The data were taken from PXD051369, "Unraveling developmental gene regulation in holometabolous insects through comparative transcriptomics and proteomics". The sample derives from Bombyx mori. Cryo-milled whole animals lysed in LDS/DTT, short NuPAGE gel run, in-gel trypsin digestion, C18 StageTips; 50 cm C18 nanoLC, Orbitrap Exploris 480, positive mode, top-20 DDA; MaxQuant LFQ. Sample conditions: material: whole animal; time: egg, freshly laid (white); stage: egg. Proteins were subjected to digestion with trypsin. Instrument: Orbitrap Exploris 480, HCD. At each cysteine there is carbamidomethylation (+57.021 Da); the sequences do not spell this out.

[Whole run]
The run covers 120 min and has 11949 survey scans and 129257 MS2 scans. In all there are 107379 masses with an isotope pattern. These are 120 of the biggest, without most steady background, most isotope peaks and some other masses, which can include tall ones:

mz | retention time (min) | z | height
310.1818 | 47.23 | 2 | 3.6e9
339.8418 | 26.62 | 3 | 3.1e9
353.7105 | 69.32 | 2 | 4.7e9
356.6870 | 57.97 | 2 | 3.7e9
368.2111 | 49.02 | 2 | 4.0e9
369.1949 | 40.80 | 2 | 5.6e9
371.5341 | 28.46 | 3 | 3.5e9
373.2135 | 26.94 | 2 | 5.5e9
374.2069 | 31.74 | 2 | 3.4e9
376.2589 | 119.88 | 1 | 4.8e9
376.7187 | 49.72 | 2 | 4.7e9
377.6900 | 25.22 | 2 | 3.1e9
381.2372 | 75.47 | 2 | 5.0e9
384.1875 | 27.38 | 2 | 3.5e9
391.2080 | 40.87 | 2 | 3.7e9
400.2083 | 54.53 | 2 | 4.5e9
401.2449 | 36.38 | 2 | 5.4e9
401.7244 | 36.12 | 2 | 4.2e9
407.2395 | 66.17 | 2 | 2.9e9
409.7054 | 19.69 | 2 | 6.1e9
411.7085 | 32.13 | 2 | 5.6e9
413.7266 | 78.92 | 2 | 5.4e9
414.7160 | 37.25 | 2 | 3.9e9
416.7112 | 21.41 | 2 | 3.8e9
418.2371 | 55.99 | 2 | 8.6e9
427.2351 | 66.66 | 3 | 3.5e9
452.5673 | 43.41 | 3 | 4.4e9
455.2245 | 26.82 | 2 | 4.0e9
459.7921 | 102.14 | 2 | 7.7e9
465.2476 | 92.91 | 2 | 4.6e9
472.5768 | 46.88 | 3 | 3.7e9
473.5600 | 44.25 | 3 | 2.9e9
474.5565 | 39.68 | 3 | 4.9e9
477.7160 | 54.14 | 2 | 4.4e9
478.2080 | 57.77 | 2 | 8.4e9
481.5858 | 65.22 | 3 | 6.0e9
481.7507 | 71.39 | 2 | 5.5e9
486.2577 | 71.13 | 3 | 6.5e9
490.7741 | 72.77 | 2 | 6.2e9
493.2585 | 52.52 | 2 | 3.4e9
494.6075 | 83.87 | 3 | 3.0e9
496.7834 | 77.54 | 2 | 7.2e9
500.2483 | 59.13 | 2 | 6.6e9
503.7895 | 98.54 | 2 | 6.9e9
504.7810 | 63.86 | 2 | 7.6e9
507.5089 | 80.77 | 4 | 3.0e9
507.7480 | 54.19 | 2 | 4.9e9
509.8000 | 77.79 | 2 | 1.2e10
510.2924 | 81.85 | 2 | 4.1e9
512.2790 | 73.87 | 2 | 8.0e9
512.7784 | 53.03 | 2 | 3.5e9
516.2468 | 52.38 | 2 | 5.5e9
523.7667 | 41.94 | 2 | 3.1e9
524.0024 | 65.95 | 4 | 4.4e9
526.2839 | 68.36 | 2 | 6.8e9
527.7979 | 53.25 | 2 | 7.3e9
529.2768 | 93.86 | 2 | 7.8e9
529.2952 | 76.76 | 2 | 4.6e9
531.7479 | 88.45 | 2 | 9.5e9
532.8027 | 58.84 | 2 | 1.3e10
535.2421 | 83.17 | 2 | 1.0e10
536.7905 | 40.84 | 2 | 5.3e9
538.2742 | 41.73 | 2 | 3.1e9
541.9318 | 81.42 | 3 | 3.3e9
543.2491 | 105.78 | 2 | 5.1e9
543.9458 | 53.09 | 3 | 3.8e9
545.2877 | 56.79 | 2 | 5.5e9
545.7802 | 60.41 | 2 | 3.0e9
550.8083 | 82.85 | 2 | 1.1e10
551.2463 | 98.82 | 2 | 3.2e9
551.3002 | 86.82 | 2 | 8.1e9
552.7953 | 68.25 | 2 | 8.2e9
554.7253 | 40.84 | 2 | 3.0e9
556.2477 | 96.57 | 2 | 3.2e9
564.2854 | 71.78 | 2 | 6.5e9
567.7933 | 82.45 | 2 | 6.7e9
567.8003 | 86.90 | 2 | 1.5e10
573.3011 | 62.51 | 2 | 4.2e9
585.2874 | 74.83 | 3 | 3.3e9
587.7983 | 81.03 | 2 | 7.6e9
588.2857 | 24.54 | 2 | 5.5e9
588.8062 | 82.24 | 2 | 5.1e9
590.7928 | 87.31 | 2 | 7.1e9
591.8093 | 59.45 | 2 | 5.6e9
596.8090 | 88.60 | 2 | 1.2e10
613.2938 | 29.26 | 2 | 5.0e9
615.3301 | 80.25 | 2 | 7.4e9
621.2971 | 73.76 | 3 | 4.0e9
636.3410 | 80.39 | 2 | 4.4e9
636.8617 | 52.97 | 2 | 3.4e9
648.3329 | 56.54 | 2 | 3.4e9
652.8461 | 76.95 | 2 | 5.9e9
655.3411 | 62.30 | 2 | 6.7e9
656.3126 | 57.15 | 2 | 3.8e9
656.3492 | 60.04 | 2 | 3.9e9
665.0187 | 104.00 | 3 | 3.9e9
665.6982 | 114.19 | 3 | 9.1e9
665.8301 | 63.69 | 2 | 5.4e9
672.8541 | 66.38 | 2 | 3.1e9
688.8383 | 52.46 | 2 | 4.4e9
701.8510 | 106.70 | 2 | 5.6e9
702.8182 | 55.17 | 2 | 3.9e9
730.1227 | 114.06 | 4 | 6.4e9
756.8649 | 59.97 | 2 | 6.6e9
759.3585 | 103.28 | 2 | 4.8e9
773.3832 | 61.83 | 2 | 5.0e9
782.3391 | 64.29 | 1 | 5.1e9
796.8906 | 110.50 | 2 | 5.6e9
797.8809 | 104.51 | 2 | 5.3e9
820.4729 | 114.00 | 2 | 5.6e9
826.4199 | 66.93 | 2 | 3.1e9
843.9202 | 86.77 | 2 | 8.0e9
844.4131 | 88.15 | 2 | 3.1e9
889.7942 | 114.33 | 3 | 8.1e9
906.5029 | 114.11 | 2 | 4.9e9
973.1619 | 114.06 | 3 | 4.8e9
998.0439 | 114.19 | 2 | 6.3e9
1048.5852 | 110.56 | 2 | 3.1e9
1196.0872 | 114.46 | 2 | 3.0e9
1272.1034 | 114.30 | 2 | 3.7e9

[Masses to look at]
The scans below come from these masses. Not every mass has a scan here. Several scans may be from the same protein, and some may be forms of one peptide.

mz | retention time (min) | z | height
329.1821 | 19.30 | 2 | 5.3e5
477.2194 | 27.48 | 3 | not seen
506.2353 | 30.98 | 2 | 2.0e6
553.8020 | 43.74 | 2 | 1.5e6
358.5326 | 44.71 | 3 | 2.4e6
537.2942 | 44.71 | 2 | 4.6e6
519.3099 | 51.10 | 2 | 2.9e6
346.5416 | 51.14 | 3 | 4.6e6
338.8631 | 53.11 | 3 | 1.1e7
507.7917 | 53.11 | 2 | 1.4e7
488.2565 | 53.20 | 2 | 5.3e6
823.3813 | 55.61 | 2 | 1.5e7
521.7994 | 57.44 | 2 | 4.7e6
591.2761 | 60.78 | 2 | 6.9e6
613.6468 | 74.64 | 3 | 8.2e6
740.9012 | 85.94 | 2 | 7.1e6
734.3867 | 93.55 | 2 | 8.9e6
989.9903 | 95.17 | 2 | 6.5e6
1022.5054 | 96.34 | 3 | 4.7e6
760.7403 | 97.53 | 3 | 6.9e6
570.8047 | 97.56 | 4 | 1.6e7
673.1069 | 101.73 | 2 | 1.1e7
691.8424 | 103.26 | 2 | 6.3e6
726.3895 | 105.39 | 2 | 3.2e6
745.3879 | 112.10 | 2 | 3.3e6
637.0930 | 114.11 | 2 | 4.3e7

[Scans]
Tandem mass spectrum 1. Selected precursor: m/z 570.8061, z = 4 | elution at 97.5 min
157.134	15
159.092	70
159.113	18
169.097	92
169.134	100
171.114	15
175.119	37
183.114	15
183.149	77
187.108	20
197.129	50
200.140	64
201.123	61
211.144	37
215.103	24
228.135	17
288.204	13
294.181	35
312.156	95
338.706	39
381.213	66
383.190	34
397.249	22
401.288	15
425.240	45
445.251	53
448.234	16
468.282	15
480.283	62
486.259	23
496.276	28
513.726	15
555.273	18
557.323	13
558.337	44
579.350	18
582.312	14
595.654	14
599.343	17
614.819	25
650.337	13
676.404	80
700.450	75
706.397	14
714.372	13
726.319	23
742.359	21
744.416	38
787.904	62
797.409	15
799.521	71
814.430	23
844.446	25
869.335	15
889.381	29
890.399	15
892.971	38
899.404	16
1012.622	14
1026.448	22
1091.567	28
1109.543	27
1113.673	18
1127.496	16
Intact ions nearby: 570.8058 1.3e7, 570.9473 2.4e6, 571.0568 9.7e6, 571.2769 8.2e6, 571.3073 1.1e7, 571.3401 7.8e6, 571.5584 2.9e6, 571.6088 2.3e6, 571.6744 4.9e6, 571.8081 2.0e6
Assignments: [(294.181, "y2 +FK"), (381.213, "y3 +S"), (480.283, "y4 +V"), (579.350, "y5 +V"), (676.404, "y6 +P"), (338.706, "y6^2+"), (1091.567, "y10"), (614.819, "y11^2+ +H"), (650.337, "y12^2+ +A"), (714.372, "y13^2+ +Q"), (787.904, "y14^2+ +F"), (844.446, "y15^2+ +I"), (892.971, "y16^2+ +P"), (595.654, "y16^3+"), (169.097, "b2 +AP"), (383.190, "b4 +VD"), (496.276, "b5 +L"), (468.282, "a5"), (312.156, "internal PVD"), (425.240, "internal PVDL")]
Ranking:
  APVDLPIFQAHGDKDPVVSFK - 0.99
Protein: palmitoyl-protein hydrolase (692950, Q2F5Q1)

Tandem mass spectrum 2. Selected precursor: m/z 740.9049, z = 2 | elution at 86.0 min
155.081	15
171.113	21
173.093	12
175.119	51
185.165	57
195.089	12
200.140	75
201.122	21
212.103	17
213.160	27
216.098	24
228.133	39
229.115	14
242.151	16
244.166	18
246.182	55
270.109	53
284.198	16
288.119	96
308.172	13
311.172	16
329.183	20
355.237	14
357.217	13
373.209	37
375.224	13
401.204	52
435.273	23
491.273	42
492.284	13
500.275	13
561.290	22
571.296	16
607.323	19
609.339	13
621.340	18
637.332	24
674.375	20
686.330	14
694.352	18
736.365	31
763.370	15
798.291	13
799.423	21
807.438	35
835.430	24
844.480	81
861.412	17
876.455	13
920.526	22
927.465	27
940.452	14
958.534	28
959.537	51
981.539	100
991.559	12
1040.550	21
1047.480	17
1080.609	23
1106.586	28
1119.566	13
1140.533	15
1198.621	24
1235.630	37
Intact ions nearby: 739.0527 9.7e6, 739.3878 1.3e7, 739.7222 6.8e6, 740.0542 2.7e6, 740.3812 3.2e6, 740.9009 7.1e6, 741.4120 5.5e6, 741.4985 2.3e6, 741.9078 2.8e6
Assignments: [(246.182, "y2 +VK"), (375.224, "y3 +E"), (561.290, "y5 +AD"), (674.375, "y6 +I"), (844.480, "y8 +GL"), (981.539, "y9 +H"), (491.273, "y9^2+"), (1080.609, "y10 +V"), (173.093, "b2 +AT"), (288.119, "b3 +D"), (401.204, "b4 +L"), (500.275, "b5 +V"), (637.332, "b6 +H"), (694.352, "b7 +G"), (807.438, "b8 +L"), (920.526, "b9 +I"), (991.559, "b10 +A"), (1106.586, "b11 +D"), (1235.630, "b12 +E"), (357.217, "y3-18"), (155.081, "b2-18"), (270.109, "b3-18"), (373.209, "a4"), (609.339, "a6"), (171.113, "internal GL"), (185.165, "internal LV-28"), (195.089, "internal HG"), (213.160, "internal LV"), (284.198, "internal GLI"), (308.172, "internal HGL"), (355.237, "internal GLIA")]
Ranking:
  ATDLVHGLIADEVK - 0.99
Protein: palmitoyl-protein hydrolase (692950, Q2F5Q1)

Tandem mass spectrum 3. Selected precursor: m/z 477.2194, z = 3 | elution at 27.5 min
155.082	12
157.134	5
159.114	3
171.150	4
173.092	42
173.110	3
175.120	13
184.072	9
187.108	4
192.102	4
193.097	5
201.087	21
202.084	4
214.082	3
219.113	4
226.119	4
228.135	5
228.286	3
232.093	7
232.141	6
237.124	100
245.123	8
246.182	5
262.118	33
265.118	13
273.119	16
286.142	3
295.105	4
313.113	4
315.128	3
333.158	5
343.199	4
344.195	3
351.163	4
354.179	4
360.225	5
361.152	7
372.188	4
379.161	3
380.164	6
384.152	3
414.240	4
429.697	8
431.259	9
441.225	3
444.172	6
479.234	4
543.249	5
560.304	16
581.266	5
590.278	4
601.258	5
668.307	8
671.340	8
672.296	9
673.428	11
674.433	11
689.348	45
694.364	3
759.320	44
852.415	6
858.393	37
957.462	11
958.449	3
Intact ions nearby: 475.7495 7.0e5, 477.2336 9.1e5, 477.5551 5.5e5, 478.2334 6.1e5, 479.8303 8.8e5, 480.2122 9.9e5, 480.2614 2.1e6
Assignments: [(175.120, "y1 +R"), (441.225, "y3 +HE"), (601.258, "y4 +C"), (672.296, "y5 +A"), (759.320, "y6 +S"), (380.164, "y6^2+"), (858.393, "y7 +V"), (429.697, "y7^2+"), (957.462, "y8 +V"), (479.234, "y8^2+"), (201.087, "b2 +AE"), (671.340, "b8"), (384.152, "b5-18"), (173.092, "a2"), (184.072, "internal GSG-18"), (202.084, "internal GSG"), (228.135, "internal GAV"), (273.119, "internal GSGA")]
Ranking:
  AEGSGAVVSACHER - 0.99
Protein: DZF domain-containing protein (732918, A0A8R2M708)
Looks chimeric with: TYEEANVK, 2+, precursor 477.23. Ions: y2 246.182, b2 265.118, y3 360.225, y5 560.304, y6 689.348, y7 852.415

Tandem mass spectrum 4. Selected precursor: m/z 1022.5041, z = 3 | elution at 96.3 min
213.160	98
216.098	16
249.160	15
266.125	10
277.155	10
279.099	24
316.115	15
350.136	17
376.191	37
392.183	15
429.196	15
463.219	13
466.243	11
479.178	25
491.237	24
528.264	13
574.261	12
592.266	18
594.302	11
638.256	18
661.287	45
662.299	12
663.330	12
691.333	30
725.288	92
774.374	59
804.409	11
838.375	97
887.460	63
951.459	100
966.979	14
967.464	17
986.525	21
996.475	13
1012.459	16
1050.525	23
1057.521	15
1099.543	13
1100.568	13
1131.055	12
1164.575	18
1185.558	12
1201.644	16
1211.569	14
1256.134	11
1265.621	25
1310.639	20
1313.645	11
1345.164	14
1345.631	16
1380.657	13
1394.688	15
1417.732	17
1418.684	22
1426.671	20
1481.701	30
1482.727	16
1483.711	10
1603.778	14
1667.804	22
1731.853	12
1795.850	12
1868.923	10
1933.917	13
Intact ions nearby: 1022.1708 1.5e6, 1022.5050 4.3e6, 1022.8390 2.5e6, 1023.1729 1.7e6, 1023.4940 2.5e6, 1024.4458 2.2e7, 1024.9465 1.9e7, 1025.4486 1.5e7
Assignments: no ion series assigned
Ranking: unidentified

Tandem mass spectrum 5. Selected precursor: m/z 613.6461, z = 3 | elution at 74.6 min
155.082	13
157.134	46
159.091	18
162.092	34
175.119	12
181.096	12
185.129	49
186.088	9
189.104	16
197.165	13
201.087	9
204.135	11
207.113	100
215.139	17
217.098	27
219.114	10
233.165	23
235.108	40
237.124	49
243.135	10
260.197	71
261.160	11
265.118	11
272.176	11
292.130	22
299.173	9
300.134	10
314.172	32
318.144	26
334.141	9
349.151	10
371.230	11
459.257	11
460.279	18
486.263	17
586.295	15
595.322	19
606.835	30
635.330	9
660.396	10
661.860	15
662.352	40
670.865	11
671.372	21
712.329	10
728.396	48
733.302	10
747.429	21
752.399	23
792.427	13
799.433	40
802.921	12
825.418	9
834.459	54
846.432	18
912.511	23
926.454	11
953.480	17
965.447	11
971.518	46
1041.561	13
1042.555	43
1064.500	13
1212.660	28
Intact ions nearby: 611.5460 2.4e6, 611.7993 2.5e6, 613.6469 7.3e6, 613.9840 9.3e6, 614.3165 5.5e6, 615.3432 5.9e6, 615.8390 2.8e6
Assignments: [(260.197, "y2 +LK"), (460.279, "y4 +AE"), (660.396, "y6 +SI"), (747.429, "y7 +S"), (834.459, "y8 +S"), (971.518, "y9 +H"), (486.263, "y9^2+"), (1042.555, "y10 +A"), (1212.660, "y12 +GL"), (606.835, "y12^2+"), (670.865, "y13^2+ +Q"), (752.399, "y14^2+ +Y"), (802.921, "y15^2+ +T"), (846.432, "y16^2+ +S"), (235.108, "b2 +FS"), (371.230, "y3-18"), (661.860, "y13-18^2+"), (662.352, "y13-17^2+"), (217.098, "b2-18"), (318.144, "b3-18"), (207.113, "a2"), (157.134, "internal LA-28"), (185.129, "internal LA"), (186.088, "internal QG"), (201.087, "internal AE"), (215.139, "internal EL-28"), (237.124, "internal TY-28"), (243.135, "internal EL"), (265.118, "internal TY"), (292.130, "internal YQ"), (299.173, "internal QGL"), (314.172, "internal IAE"), (349.151, "internal YQG")]
Ranking:
  FSTYQGLAHSSSIAELK - 0.99
Protein: palmitoyl-protein hydrolase (692950, Q2F5Q1)

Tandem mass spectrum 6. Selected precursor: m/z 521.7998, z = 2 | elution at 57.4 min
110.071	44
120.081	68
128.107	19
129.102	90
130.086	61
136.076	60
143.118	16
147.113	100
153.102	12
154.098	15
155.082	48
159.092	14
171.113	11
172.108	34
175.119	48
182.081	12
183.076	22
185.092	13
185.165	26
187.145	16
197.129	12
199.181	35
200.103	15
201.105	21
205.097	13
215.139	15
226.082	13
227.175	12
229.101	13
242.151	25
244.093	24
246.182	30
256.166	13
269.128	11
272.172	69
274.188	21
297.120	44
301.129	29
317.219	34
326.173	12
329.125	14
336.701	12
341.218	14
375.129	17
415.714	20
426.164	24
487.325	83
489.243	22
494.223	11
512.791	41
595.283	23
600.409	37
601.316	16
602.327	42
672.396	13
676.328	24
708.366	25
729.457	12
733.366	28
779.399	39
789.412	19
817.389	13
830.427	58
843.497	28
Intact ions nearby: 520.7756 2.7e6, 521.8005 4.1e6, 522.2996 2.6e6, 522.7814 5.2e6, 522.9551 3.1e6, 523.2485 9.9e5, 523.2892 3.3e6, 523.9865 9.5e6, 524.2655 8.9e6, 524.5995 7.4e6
Assignments: [(147.113, "y1 +K"), (246.182, "y2 +V"), (317.219, "y3 +A"), (487.325, "y5 +GL"), (600.409, "y6 +I"), (729.457, "y7 +E"), (843.497, "y8 +N"), (200.103, "b2 +QA"), (129.102, "y1-18"), (130.086, "y1-17"), (183.076, "b2-17"), (297.120, "b3-17"), (426.164, "b4-17"), (595.283, "b6-18"), (708.366, "b7-18"), (779.399, "b8-18"), (172.108, "a2"), (512.791, "precursor-18^2+"), (242.151, "internal GLA"), (341.218, "internal GLAV")]
Ranking:
  QANEIGLAVK - 0.99
Protein: N-acyl-aliphatic-L-amino acid amidohydrolase (A0A8R2DM68)

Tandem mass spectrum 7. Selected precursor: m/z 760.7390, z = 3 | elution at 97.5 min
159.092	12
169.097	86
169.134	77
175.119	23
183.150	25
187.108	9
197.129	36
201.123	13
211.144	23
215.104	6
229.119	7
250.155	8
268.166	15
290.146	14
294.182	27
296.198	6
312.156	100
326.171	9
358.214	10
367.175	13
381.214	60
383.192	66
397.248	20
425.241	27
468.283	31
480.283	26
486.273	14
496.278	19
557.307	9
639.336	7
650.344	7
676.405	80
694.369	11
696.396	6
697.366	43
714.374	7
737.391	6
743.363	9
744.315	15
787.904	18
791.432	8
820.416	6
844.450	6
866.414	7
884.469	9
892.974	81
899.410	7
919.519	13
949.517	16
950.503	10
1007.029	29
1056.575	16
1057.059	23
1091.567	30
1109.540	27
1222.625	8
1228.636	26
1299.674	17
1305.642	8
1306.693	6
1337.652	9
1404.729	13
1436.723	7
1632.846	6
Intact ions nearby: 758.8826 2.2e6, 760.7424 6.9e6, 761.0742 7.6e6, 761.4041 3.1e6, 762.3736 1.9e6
The same neutral mass as scan 1, in a different charge state and at about the same time. The peaks in common include that scan's y4, y6, y10, y12^2+, y13^2+, y14^2+, y15^2+ and y16^2+.
Assignments: [(294.182, "y2 +FK"), (381.214, "y3 +S"), (480.283, "y4 +V"), (676.405, "y6 +PV"), (791.432, "y7 +D"), (919.519, "y8 +K"), (1091.567, "y10 +GD"), (1228.636, "y11 +H"), (1299.674, "y12 +A"), (650.344, "y12^2+"), (714.374, "y13^2+ +Q"), (787.904, "y14^2+ +F"), (844.450, "y15^2+ +I"), (892.974, "y16^2+ +P"), (949.517, "y17^2+ +L"), (1007.029, "y18^2+ +D"), (169.097, "b2 +AP"), (268.166, "b3 +V"), (383.192, "b4 +D"), (496.278, "b5 +L"), (950.503, "b18^2+"), (250.155, "b3-18"), (468.283, "a5"), (169.134, "internal PV-28"), (183.150, "internal LP-28"), (187.108, "internal VS"), (197.129, "internal PV"), (201.123, "internal DL-28"), (211.144, "internal LP"), (215.104, "internal VD"), (229.119, "internal DL"), (296.198, "internal PVV"), (312.156, "internal PVD"), (326.171, "internal DLP"), (358.214, "internal PIF"), (425.241, "internal PVDL"), (486.273, "internal PIFQ"), (557.307, "internal PIFQA"), (694.369, "internal PIFQAH")]
Ranking:
  APVDLPIFQAHGDKDPVVSFK - 0.99
Protein: palmitoyl-protein hydrolase (692950, Q2F5Q1)

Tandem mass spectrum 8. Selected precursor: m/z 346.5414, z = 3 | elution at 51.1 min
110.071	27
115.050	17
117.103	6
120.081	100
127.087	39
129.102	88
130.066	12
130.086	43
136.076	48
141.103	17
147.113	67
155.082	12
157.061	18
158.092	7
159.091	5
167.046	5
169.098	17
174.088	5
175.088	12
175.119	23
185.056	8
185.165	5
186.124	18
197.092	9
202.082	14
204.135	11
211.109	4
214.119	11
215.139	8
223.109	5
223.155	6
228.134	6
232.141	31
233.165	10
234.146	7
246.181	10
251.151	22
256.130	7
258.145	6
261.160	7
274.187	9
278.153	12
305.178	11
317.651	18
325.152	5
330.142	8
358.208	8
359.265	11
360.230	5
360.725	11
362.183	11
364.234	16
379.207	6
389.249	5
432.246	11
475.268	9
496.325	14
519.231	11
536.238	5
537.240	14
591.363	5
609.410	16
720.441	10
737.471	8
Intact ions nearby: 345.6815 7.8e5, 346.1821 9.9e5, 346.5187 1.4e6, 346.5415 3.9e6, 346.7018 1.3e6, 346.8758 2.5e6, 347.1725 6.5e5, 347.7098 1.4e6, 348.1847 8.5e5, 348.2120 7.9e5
Assignments: [(147.113, "y1 +K"), (246.181, "y2 +V"), (359.265, "y3 +L"), (496.325, "y4 +H"), (609.410, "y5 +L"), (737.471, "y6 +Q"), (202.082, "b2 +SN"), (129.102, "y1-18"), (130.086, "y1-17"), (720.441, "y6-17"), (360.725, "y6-17^2+"), (185.056, "b2-17"), (174.088, "a2"), (364.234, "internal LHL"), (379.207, "internal QLH"), (110.071, "immonium H")]
Ranking:
  SNVQLHLVK - 0.99
Protein: Arrestin C-terminal-like domain-containing protein (A0A8R1WJ52)

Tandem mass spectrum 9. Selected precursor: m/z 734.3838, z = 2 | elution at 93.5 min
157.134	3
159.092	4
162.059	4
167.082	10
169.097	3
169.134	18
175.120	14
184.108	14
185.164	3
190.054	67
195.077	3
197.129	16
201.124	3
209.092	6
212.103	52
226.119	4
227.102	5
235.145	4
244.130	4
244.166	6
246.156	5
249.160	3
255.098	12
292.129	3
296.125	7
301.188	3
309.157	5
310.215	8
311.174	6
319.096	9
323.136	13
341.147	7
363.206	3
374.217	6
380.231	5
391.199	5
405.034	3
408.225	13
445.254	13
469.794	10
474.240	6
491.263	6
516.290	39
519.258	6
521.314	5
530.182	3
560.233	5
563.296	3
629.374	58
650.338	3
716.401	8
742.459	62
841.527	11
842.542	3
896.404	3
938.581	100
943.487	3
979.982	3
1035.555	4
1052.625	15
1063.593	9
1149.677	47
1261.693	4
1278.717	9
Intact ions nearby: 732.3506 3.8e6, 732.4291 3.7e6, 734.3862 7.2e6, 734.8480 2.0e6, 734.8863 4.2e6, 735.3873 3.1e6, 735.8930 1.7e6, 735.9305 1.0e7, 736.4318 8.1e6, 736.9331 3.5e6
Assignments: [(175.120, "y1 +R"), (246.156, "y2 +A"), (374.217, "y3 +Q"), (445.254, "y4 +A"), (516.290, "y5 +A"), (629.374, "y6 +I"), (742.459, "y7 +I"), (841.527, "y8 +V"), (938.581, "y9 +P"), (469.794, "y9^2+"), (1052.625, "y10 +N"), (1149.677, "y11 +P"), (1278.717, "y12 +E"), (190.054, "b1 +[Acetyl]-M[Oxidation]"), (319.096, "b2 +E"), (1261.693, "y12-17"), (255.098, "b2-64"), (162.059, "a1"), (169.134, "internal PV-28"), (184.108, "internal PN-28"), (197.129, "internal PV"), (209.092, "internal EP-18"), (212.103, "internal PN"), (227.102, "internal EP"), (309.157, "internal PNP"), (310.215, "internal PVI"), (311.174, "internal NPV"), (323.136, "internal EPN-18"), (341.147, "internal EPN"), (408.225, "internal PNPV")]
Ranking:
  [Acetyl]-M[Oxidation]EPNPVIIAAQAR - 0.99
Protein: palmitoyl-protein hydrolase (692950, Q2F5Q1)

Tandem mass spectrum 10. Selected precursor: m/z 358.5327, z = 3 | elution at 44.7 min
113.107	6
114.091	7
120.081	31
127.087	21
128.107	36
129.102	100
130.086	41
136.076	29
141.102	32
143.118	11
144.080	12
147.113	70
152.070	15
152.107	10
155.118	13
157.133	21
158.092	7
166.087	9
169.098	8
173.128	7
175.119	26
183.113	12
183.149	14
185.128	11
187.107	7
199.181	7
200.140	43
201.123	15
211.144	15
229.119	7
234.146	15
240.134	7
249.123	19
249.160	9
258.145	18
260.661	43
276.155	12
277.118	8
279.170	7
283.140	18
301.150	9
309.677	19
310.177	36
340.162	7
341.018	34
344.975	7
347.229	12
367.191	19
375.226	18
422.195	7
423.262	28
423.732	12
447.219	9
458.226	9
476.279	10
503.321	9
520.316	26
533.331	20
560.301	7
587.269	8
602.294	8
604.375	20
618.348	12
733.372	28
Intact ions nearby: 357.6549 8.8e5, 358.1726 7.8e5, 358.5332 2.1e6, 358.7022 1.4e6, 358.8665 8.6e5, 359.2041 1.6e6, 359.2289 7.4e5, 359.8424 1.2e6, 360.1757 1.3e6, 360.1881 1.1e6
Assignments: [(147.113, "y1 +K"), (375.226, "y3 +LD"), (618.348, "y5 +KD"), (309.677, "y5^2+"), (733.372, "y6 +D"), (367.191, "y6^2+"), (129.102, "y1-18"), (130.086, "y1-17"), (199.181, "a2")]
Ranking:
  ILNDKDLDK - 0.95
Protein: Cytochrome P450 (A0A8R2R6X3)

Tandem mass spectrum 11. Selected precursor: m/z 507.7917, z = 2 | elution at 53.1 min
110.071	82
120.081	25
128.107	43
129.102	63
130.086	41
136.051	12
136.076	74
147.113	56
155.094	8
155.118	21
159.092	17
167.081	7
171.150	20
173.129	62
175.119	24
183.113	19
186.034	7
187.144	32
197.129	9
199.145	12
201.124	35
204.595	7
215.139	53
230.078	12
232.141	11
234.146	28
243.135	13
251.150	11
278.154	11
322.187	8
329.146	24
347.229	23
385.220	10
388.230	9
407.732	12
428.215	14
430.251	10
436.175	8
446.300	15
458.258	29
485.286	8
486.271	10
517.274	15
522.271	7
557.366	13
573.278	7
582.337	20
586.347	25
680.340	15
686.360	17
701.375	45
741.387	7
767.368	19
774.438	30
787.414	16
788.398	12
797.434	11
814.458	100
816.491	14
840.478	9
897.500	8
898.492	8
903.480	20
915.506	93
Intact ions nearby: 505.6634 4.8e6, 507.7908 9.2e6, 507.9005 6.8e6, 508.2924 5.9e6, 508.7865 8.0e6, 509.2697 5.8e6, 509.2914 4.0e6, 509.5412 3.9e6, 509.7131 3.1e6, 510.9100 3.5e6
Assignments: [(147.113, "y1 +K"), (586.347, "y4 +RPW"), (701.375, "y5 +D"), (814.458, "y6 +L"), (407.732, "y6^2+"), (915.506, "y7 +T"), (458.258, "y7^2+"), (201.124, "b2 +VT"), (129.102, "y1-18"), (130.086, "y1-17"), (797.434, "y6-17"), (897.500, "y7-18"), (183.113, "b2-18"), (173.129, "a2"), (385.220, "internal LDR"), (486.271, "internal TLDR"), (159.092, "immonium W")]
Ranking:
  VTLDRPWK - 0.99
Protein: Arrestin C-terminal-like domain-containing protein (A0A8R1WJ52)

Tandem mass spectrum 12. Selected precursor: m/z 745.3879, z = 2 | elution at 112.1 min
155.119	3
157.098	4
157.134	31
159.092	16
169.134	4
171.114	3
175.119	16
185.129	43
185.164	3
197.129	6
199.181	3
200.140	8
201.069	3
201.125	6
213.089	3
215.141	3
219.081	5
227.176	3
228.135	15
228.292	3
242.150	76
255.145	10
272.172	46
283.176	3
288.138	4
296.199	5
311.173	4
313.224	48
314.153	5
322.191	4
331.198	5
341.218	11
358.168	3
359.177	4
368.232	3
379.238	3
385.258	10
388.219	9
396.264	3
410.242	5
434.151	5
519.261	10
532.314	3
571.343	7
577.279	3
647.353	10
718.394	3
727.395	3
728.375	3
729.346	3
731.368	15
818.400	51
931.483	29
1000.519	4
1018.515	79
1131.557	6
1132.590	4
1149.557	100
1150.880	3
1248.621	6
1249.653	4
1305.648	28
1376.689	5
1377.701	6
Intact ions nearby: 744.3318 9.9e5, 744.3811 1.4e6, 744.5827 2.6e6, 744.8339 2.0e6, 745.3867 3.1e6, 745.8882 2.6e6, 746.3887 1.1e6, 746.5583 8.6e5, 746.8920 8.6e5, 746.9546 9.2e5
Assignments: [(175.119, "y1 +R"), (272.172, "y2 +P"), (385.258, "y3 +L"), (731.368, "y5 +CW"), (818.400, "y6 +S"), (931.483, "y7 +L"), (1018.515, "y8 +S"), (1149.557, "y9 +M"), (1248.621, "y10 +V"), (1305.648, "y11 +G"), (1376.689, "y12 +A"), (185.129, "b2 +LA"), (242.150, "b3 +G"), (341.218, "b4 +V"), (255.145, "y2-17"), (368.232, "y3-17"), (157.134, "a2"), (313.224, "a4"), (157.098, "internal GV"), (201.069, "internal MS-18"), (201.125, "internal SL"), (219.081, "internal MS"), (228.135, "internal AGV"), (288.138, "internal GVM"), (359.177, "internal AGVM"), (434.151, "internal SCW"), (159.092, "immonium W"), (1377.701, "y12 M+1")]
Ranking:
  LAGVMSLSCWLPR - 0.99
Protein: palmitoyl-protein hydrolase (692950, Q2F5Q1)

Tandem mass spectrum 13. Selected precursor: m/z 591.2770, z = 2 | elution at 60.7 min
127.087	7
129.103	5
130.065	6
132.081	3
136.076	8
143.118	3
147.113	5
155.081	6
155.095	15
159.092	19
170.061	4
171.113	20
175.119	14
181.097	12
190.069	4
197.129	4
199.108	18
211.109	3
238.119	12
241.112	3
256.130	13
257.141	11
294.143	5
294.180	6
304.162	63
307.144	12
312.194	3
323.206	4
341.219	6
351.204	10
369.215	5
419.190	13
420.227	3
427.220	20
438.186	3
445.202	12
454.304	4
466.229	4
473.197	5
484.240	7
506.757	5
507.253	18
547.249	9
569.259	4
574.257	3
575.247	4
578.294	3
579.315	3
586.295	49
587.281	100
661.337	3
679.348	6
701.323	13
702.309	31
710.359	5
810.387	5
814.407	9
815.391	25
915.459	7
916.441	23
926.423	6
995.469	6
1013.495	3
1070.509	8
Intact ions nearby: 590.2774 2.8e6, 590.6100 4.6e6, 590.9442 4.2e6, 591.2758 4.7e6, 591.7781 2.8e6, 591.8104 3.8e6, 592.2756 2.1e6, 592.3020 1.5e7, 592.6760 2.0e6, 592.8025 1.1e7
Assignments: [(147.113, "y1 +K"), (420.227, "y3 +CL"), (507.253, "y4 +S"), (578.294, "y5 +A"), (679.348, "y6 +T"), (810.387, "y7 +M"), (995.469, "y9 +GQ"), (129.103, "y1-18"), (661.337, "y6-18"), (159.092, "immonium W")]
Ranking:
  WGQMTASCLK - 0.90
Protein: palmitoyl-protein hydrolase (692950, Q2F5Q1)
Looks chimeric with: LGPTLDPANER, 2+, precursor 591.81. Ions: b2 171.113, y1 175.119, y2 304.162, b4 369.215, y5 586.295, y6 701.323, y7 814.407, y8 915.459

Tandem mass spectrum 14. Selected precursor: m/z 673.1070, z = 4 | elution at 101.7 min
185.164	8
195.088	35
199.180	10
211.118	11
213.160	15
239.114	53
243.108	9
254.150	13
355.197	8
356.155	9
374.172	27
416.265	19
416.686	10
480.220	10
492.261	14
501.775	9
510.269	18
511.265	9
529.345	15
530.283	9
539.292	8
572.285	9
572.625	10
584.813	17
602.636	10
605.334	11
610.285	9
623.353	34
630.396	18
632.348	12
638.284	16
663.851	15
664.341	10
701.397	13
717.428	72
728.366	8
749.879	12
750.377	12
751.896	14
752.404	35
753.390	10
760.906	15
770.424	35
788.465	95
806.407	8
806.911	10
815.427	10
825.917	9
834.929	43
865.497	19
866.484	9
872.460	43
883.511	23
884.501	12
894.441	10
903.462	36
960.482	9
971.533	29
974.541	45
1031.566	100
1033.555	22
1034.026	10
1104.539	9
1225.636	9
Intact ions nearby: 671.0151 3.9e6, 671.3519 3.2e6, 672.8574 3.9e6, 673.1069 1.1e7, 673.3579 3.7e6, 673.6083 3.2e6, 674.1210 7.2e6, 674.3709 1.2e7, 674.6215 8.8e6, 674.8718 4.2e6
Assignments: [(416.265, "y4"), (529.345, "y5 +I"), (630.396, "y6 +T"), (717.428, "y7 +S"), (788.465, "y8 +A"), (974.541, "y9 +W"), (1031.566, "y10 +G"), (584.813, "y11^2+ +H"), (1225.636, "y12 +G"), (663.851, "y13^2+ +T"), (749.879, "y15^2+ +GD"), (806.407, "y16^2+ +L"), (834.929, "y17^2+ +G"), (903.462, "y18^2+ +H"), (602.636, "y18^3+"), (239.114, "b2 +HT"), (510.269, "b5 +ASL"), (623.353, "b6 +I"), (770.424, "b7 +F"), (883.511, "b8 +L"), (539.292, "b10^2+ +HG"), (760.906, "b15^2+"), (572.285, "b17^3+ +HG"), (825.917, "y17-18^2+"), (894.441, "y18-18^2+"), (492.261, "b5-18"), (605.334, "b6-18"), (752.404, "b7-18"), (865.497, "b8-18"), (501.775, "b9-18^2+"), (530.283, "b10-18^2+"), (751.896, "b15-18^2+"), (211.118, "a2"), (195.088, "internal HG"), (572.625, "b17^3+ M+1"), (750.377, "y15^2+ M+1"), (806.911, "y16^2+ M+1")]
Ranking:
  HTASLIFLHGLGDTGHGWASTIAGIR picked at isotope +1 - 0.99
Protein: palmitoyl-protein hydrolase (692950, Q2F5Q1)

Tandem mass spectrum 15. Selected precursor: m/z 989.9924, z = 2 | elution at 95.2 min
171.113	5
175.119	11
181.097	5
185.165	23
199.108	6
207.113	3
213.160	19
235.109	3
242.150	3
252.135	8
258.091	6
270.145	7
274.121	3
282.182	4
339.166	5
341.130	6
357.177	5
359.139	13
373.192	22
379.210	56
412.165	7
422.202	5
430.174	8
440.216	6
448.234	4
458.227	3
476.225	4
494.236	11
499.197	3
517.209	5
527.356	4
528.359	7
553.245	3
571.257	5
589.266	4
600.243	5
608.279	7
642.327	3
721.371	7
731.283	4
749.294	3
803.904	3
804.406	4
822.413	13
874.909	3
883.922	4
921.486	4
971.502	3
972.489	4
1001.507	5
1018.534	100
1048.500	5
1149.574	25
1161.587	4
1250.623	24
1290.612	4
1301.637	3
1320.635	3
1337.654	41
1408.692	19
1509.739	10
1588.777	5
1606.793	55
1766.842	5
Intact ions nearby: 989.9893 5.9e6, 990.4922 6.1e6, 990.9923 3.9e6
Assignments: [(175.119, "y1 +R"), (379.210, "y3 +GF"), (494.236, "y4 +N[Deamidated]"), (608.279, "y5 +N"), (721.371, "y6 +L"), (822.413, "y7 +T"), (921.486, "y8 +V"), (1018.534, "y9 +P"), (1149.574, "y10 +M"), (1250.623, "y11 +T"), (1337.654, "y12 +S"), (1408.692, "y13 +A"), (1509.739, "y14 +T"), (1606.793, "y15 +P"), (803.904, "y15^2+"), (883.922, "y16^2+ +C"), (213.160, "b2 +VI"), (373.192, "b3 +C"), (642.327, "b6 +PTA"), (476.225, "y4-18"), (804.406, "y7-18"), (1001.507, "y9-17"), (1320.635, "y12-17"), (1588.777, "y15-18"), (874.909, "y16-18^2+"), (185.165, "a2"), (171.113, "internal PT-28"), (181.097, "internal PT-18"), (199.108, "internal PT"), (252.135, "internal PTA-18"), (258.091, "internal CP"), (270.145, "internal PTA"), (274.121, "internal IC"), (341.130, "internal CPT-18"), (357.177, "internal PTAS"), (359.139, "internal CPT"), (430.174, "internal CPTA"), (458.227, "internal PTAST"), (589.266, "internal PTASTM")]
Ranking:
  VICPTASTMPVTLNN[Deamidated]GFR - 0.99
Protein: palmitoyl-protein hydrolase (692950, Q2F5Q1)

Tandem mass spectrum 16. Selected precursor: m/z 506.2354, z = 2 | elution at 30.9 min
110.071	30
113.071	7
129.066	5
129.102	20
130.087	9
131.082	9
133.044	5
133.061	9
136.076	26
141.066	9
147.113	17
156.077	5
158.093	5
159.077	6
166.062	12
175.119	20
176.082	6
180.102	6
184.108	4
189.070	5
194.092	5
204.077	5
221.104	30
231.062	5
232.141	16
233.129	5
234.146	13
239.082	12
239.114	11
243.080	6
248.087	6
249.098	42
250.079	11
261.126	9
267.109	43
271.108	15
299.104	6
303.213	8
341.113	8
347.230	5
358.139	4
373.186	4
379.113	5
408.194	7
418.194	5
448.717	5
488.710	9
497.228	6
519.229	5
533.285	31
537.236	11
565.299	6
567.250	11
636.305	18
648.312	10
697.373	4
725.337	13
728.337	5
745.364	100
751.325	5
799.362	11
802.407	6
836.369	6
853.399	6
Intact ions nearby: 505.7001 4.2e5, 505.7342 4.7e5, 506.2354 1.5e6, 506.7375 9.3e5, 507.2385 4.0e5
Assignments: [(147.113, "y1 +K"), (408.194, "y3 +CT"), (537.236, "y4 +E"), (636.305, "y5 +V"), (799.362, "y6 +Y"), (448.717, "y7^2+ +P"), (129.102, "y1-18"), (130.087, "y1-17"), (519.229, "y4-18"), (194.092, "b2-18"), (358.139, "b3-17"), (184.108, "a2"), (497.228, "precursor-17^2+"), (133.044, "immonium C(cam)"), (136.076, "immonium Y")]
Ranking:
  NPYVECTK picked at isotope +1 - 0.95
Protein: N-acyl-aliphatic-L-amino acid amidohydrolase (A0A8R2DM68)

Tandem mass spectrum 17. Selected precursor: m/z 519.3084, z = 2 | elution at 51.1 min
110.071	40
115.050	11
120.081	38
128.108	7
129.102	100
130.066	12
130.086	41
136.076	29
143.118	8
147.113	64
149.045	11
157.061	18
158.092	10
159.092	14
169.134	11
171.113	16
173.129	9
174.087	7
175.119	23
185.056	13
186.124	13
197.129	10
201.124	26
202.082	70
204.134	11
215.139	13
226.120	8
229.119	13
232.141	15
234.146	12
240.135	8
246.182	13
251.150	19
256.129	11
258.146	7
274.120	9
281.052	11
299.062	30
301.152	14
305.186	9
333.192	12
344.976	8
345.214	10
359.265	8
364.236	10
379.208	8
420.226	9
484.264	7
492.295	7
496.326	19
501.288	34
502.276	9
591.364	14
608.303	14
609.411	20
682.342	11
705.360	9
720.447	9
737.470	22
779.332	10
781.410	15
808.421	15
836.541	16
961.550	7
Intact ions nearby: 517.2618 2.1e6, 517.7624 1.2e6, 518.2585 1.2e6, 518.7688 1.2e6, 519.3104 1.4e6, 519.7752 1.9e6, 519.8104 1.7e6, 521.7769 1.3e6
The same neutral mass as scan 8, in a different charge state and at about the same time. Shared peaks include scan 8's b2, y1, y2, y3, y4, y5 and y6.
Assignments: [(147.113, "y1 +K"), (246.182, "y2 +V"), (359.265, "y3 +L"), (496.326, "y4 +H"), (609.411, "y5 +L"), (737.470, "y6 +Q"), (836.541, "y7 +V"), (202.082, "b2 +SN"), (301.152, "b3 +V"), (129.102, "y1-18"), (130.086, "y1-17"), (720.447, "y6-17"), (185.056, "b2-17"), (174.087, "a2"), (364.236, "internal LHL"), (379.208, "internal QLH"), (492.295, "internal QLHL"), (110.071, "immonium H")]
Ranking:
  SNVQLHLVK - 0.99
Protein: Arrestin C-terminal-like domain-containing protein (A0A8R1WJ52)

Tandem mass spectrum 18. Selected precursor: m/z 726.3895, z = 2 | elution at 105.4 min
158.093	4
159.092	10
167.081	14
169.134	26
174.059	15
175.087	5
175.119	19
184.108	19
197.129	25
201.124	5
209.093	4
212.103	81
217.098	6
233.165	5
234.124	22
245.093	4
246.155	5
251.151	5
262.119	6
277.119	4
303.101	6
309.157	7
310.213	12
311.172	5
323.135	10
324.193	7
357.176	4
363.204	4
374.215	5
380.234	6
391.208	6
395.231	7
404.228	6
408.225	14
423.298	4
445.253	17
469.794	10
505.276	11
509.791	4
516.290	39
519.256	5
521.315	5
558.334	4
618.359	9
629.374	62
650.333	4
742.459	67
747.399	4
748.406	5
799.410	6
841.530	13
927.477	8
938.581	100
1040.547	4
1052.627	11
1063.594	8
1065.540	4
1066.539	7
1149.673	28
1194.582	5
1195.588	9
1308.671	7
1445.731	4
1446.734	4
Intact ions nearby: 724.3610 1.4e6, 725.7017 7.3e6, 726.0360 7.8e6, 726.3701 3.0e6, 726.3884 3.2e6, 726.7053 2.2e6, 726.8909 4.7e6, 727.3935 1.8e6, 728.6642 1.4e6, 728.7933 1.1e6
Relative to scan 9, the neutral mass is about 15.99 Da lighter. Shared peaks include that scan's y5, y6, y7, y8, y9, y9^2+, y10 and y11. Shifted by that mass: that scan's b1 to 174.059, b2 to 303.101.
Assignments: [(175.119, "y1 +R"), (246.155, "y2 +A"), (374.215, "y3 +Q"), (445.253, "y4 +A"), (516.290, "y5 +A"), (629.374, "y6 +I"), (742.459, "y7 +I"), (841.530, "y8 +V"), (938.581, "y9 +P"), (469.794, "y9^2+"), (1052.627, "y10 +N"), (1149.673, "y11 +P"), (174.059, "b1 +[Acetyl]-M"), (303.101, "b2 +E"), (158.093, "y1-17"), (169.134, "internal PV-28"), (184.108, "internal PN-28"), (197.129, "internal PV"), (212.103, "internal PN"), (309.157, "internal PNP"), (310.213, "internal PVI"), (311.172, "internal NPV"), (408.225, "internal PNPV"), (423.298, "internal PVII")]
Ranking:
  [Acetyl]-MEPNPVIIAAQAR - 0.99
Protein: palmitoyl-protein hydrolase (692950, Q2F5Q1)
Looks chimeric with: NFELNIHLEGNFELTGATR, 3+, precursor 725.70. Ions: b2 262.119, y4 404.228, y5 505.276, y6 618.359, y7 747.399, y10 1065.540, y11 1194.582

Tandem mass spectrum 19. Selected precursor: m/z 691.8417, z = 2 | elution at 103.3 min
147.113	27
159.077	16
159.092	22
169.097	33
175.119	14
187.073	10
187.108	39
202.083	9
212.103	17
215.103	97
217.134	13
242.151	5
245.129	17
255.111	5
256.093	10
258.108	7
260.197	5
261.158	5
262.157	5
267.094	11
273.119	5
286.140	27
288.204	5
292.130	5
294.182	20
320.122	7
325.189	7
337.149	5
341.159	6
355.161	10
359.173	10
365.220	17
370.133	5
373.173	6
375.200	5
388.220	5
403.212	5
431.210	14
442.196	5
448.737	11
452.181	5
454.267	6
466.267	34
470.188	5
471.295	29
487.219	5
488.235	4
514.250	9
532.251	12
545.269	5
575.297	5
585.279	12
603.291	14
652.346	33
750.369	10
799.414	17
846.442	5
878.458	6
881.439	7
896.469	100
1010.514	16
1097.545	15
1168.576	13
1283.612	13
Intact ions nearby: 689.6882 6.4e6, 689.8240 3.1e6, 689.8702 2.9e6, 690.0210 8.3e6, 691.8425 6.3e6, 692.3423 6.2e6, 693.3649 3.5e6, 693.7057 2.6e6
Assignments: [(147.113, "y1 +K"), (294.182, "y2 +F"), (365.220, "y3 +A"), (466.267, "y4 +T"), (652.346, "y5 +W"), (799.414, "y6 +F"), (896.469, "y7 +P"), (448.737, "y7^2+"), (1010.514, "y8 +N"), (1097.545, "y9 +S"), (1168.576, "y10 +A"), (1283.612, "y11 +D"), (215.103, "b2 +VD"), (286.140, "b3 +A"), (373.173, "b4 +S"), (487.219, "b5 +N"), (878.458, "y7-18"), (355.161, "b4-18"), (470.188, "b5-17"), (187.108, "a2"), (159.077, "internal AS"), (187.073, "internal DA"), (202.083, "internal SN"), (212.103, "internal NP"), (217.134, "internal PF-28"), (245.129, "internal PF"), (255.111, "internal ASN-18"), (273.119, "internal ASN"), (359.173, "internal NPF"), (431.210, "internal PFW"), (603.291, "internal PFWTA"), (159.092, "immonium W")]
Ranking:
  VDASNPFWTAFK - 0.99
Protein: N-acyl-aliphatic-L-amino acid amidohydrolase (A0A8R2DM68)

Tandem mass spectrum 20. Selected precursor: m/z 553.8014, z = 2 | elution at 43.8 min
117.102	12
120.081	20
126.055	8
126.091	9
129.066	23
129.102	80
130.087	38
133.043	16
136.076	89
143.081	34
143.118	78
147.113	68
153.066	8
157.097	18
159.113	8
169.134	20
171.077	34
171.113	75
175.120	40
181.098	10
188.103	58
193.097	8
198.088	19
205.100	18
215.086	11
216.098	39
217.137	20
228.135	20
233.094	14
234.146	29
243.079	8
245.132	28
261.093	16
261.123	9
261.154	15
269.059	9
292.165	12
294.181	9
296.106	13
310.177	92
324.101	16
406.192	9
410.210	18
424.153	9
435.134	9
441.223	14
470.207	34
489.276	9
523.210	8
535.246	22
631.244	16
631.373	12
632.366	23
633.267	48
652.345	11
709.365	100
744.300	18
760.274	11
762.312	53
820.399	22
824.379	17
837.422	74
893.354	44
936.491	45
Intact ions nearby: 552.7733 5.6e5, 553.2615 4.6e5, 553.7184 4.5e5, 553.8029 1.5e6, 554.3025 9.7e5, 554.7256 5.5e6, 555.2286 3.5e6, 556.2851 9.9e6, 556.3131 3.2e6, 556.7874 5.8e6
Assignments: [(175.120, "y1 +R"), (489.276, "y4 +NTV"), (652.345, "y5 +Y"), (709.365, "y6 +G"), (837.422, "y7 +Q"), (936.491, "y8 +V"), (171.113, "b2 +AV"), (820.399, "y7-17"), (410.210, "y7-18^2+"), (143.118, "a2"), (136.076, "immonium Y")]
Ranking:
  AVVQGYNTVR - 0.99
Protein: Mitochondrial ribosomal protein S11 (A0A8R1WJU5)
Looks chimeric with: NTMEYCYK, 2+, precursor 554.73. Ions: y1 147.113, b2 216.098, y2 310.177, y3 470.207, y4 633.267, y5 762.312, y6 893.354

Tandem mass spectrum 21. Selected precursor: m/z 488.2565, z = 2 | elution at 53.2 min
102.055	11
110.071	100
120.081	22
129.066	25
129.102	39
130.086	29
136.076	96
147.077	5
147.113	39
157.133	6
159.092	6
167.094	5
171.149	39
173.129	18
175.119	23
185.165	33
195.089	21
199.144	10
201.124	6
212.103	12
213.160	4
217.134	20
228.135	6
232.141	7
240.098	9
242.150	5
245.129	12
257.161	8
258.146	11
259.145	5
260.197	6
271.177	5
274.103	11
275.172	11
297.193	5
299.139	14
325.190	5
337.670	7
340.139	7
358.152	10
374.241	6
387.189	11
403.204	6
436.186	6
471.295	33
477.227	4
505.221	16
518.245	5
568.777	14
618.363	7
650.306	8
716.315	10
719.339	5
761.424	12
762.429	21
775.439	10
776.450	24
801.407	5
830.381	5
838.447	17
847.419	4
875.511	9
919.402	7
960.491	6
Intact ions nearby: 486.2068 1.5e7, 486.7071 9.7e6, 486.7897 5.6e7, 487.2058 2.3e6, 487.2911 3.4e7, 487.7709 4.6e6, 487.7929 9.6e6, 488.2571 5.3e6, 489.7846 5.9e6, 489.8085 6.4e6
Assignments: [(147.113, "y1 +K"), (260.197, "y2 +L"), (374.241, "y4 +GG"), (471.295, "y5 +P"), (618.363, "y6 +F"), (838.447, "y8 +GY"), (195.089, "b2 +HG"), (358.152, "b3 +Y"), (505.221, "b4 +F"), (716.315, "b7 +PGG"), (129.102, "y1-18"), (130.086, "y1-17"), (340.139, "b3-18"), (167.094, "a2"), (477.227, "a4"), (212.103, "internal PGG"), (217.134, "internal FP-28"), (228.135, "internal GGL"), (245.129, "internal FP"), (325.190, "internal PGGL"), (110.071, "immonium H"), (120.081, "immonium F"), (136.076, "immonium Y")]
Ranking:
  HGYFPGGLK - 0.99
Protein: palmitoyl-protein hydrolase (692950, Q2F5Q1)

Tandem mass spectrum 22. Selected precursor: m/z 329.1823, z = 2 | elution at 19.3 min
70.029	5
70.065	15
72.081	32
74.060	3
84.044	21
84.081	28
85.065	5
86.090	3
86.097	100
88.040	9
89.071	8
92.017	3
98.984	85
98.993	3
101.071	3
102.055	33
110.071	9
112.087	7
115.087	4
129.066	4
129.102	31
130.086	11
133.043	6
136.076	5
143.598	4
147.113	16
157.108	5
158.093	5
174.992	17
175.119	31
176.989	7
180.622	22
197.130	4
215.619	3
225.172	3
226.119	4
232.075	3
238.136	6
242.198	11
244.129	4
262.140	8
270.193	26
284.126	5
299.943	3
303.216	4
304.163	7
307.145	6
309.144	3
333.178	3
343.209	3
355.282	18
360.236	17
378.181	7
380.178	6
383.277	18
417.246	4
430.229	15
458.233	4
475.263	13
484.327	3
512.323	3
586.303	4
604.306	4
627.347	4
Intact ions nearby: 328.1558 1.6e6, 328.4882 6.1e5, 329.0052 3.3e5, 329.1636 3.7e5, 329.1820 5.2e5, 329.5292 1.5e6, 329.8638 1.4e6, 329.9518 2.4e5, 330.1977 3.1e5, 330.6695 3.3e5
Assignments: [(147.113, "y1 +K"), (262.140, "y2 +D"), (333.178, "y3 +A"), (430.229, "y4 +P"), (215.619, "y4^2+"), (129.066, "b2 +AG"), (129.102, "y1-18"), (130.086, "y1-17"), (244.129, "y2-18"), (101.071, "a2"), (70.065, "immonium P"), (72.081, "immonium V"), (84.081, "immonium K-17"), (88.040, "immonium D")]
Ranking:
  AGVPADK - 0.90
Protein: palmitoyl-protein hydrolase (692950, Q2F5Q1)

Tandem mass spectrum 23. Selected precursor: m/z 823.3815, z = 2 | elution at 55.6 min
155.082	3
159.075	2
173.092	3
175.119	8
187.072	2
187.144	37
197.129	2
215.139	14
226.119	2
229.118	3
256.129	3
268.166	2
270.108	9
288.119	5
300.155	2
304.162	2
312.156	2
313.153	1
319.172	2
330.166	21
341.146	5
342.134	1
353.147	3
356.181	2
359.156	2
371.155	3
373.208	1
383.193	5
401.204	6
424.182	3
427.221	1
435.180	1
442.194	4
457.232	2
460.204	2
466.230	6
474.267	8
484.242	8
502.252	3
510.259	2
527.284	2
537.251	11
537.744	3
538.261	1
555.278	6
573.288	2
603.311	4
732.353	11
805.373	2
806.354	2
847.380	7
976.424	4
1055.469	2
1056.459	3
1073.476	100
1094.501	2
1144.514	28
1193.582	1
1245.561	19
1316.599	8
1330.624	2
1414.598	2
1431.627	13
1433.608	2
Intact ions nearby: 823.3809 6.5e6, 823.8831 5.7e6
Assignments: [(175.119, "y1 +R"), (304.162, "y2 +E"), (474.267, "y4 +GI"), (603.311, "y5 +E"), (732.353, "y6 +E"), (847.380, "y7 +D"), (976.424, "y8 +E"), (1073.476, "y9 +P"), (1144.514, "y10 +A"), (1245.561, "y11 +T"), (1316.599, "y12 +A"), (1431.627, "y13 +D"), (215.139, "b2 +TL"), (330.166, "b3 +D"), (401.204, "b4 +A"), (502.252, "b5 +T"), (573.288, "b6 +A"), (1055.469, "y9-18"), (1056.459, "y9-17"), (1414.598, "y13-17"), (197.129, "b2-18"), (312.156, "b3-18"), (383.193, "b4-18"), (484.242, "b5-18"), (555.278, "b6-18"), (187.144, "a2"), (373.208, "a4"), (155.082, "internal AT-18"), (159.075, "internal DA-28"), (173.092, "internal AT"), (187.072, "internal DA"), (229.118, "internal LD"), (270.108, "internal DAT-18"), (288.119, "internal DAT"), (300.155, "internal LDA"), (359.156, "internal DATA")]
Ranking:
  TLDATAPEDEEGIER - 0.99
Protein: palmitoyl-protein hydrolase (692950, Q2F5Q1)

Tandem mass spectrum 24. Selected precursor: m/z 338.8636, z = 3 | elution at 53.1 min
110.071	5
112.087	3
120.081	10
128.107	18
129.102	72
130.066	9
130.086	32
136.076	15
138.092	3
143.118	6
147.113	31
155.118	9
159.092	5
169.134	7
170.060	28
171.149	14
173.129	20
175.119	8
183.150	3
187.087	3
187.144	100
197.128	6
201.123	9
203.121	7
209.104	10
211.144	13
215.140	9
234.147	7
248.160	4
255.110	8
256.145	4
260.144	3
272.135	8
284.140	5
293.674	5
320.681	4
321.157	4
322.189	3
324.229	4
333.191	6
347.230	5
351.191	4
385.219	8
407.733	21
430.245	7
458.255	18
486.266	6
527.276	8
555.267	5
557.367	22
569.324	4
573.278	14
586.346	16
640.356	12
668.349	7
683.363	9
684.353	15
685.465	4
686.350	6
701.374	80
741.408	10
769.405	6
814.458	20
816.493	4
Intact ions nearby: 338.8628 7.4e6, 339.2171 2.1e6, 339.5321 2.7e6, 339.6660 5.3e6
Same neutral mass as scan 11, at another charge and at about the same time. Recurring here: scan 11's b2, y1, y4, y5, y6, y6^2+ and y7^2+.
Assignments: [(147.113, "y1 +K"), (333.191, "y2 +W"), (430.245, "y3 +P"), (586.346, "y4 +R"), (293.674, "y4^2+"), (701.374, "y5 +D"), (351.191, "y5^2+"), (814.458, "y6 +L"), (407.733, "y6^2+"), (458.255, "y7^2+ +T"), (201.123, "b2 +VT"), (129.102, "y1-18"), (130.086, "y1-17"), (569.324, "y4-17"), (683.363, "y5-18"), (684.353, "y5-17"), (173.129, "a2"), (385.219, "internal LDR"), (486.266, "internal TLDR"), (555.267, "internal DRPW"), (112.087, "immonium R-17"), (159.092, "immonium W")]
Ranking:
  VTLDRPWK - 0.99
Protein: Arrestin C-terminal-like domain-containing protein (A0A8R1WJ52)

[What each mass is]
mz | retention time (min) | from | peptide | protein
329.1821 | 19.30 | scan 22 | AGVPADK | palmitoyl-protein hydrolase (Q2F5Q1)
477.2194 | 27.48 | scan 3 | AEGSGAVVSACHER | DZF domain-containing protein (A0A8R2M708)
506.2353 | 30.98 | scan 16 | NPYVECTK picked at isotope +1 | N-acyl-aliphatic-L-amino acid amidohydrolase (A0A8R2DM68)
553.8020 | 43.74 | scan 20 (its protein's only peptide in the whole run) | AVVQGYNTVR | Mitochondrial ribosomal protein S11 (A0A8R1WJU5) (rests on one peptide)
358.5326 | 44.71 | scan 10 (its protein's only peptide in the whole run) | ILNDKDLDK | Cytochrome P450 (A0A8R2R6X3) (rests on one peptide)
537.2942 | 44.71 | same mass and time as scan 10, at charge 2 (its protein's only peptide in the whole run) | ILNDKDLDK | Cytochrome P450 (A0A8R2R6X3) (rests on one peptide)
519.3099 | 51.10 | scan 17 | SNVQLHLVK | Arrestin C-terminal-like domain-containing protein (A0A8R1WJ52)
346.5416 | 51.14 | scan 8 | SNVQLHLVK | Arrestin C-terminal-like domain-containing protein (A0A8R1WJ52)
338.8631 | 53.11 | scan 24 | VTLDRPWK | Arrestin C-terminal-like domain-containing protein (A0A8R1WJ52)
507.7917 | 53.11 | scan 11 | VTLDRPWK | Arrestin C-terminal-like domain-containing protein (A0A8R1WJ52)
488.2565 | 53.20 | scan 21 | HGYFPGGLK | palmitoyl-protein hydrolase (Q2F5Q1)
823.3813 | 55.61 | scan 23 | TLDATAPEDEEGIER | palmitoyl-protein hydrolase (Q2F5Q1)
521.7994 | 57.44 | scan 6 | QANEIGLAVK | N-acyl-aliphatic-L-amino acid amidohydrolase (A0A8R2DM68)
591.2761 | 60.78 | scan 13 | WGQMTASCLK | palmitoyl-protein hydrolase (Q2F5Q1)
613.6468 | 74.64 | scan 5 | FSTYQGLAHSSSIAELK | palmitoyl-protein hydrolase (Q2F5Q1)
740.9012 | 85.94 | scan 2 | ATDLVHGLIADEVK | palmitoyl-protein hydrolase (Q2F5Q1)
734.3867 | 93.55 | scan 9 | [Acetyl]-M[Oxidation]EPNPVIIAAQAR | palmitoyl-protein hydrolase (Q2F5Q1)
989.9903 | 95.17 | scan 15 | VICPTASTMPVTLNN[Deamidated]GFR | palmitoyl-protein hydrolase (Q2F5Q1)
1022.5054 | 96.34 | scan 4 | unknown | -
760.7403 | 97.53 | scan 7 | APVDLPIFQAHGDKDPVVSFK | palmitoyl-protein hydrolase (Q2F5Q1)
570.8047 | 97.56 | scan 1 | APVDLPIFQAHGDKDPVVSFK | palmitoyl-protein hydrolase (Q2F5Q1)
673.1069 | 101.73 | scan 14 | HTASLIFLHGLGDTGHGWASTIAGIR picked at isotope +1 | palmitoyl-protein hydrolase (Q2F5Q1)
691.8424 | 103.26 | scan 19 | VDASNPFWTAFK | N-acyl-aliphatic-L-amino acid amidohydrolase (A0A8R2DM68)
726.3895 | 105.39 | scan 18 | [Acetyl]-MEPNPVIIAAQAR | palmitoyl-protein hydrolase (Q2F5Q1)
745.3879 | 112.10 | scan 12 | LAGVMSLSCWLPR | palmitoyl-protein hydrolase (Q2F5Q1)
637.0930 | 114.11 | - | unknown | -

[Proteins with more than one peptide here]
- Scans 1, 2, 5, 7, 9, 12, 13, 14, 15, 18, 21, 22 and 23: 11 peptides of palmitoyl-protein hydrolase (692950, Q2F5Q1). These scans cover residues 1-39, 45-62, 71-106, 130-182 and 190-206 of its 220 residues.
- Scans 6, 16 and 19: 3 peptides of N-acyl-aliphatic-L-amino acid amidohydrolase (A0A8R2DM68). These scans cover residues 71-80 and 339-358 of its 431 residues.
- Scans 8, 11, 17 and 24: 2 peptides of Arrestin C-terminal-like domain-containing protein (A0A8R1WJ52). These scans cover residues 130-137 and 209-217 of its 422 residues.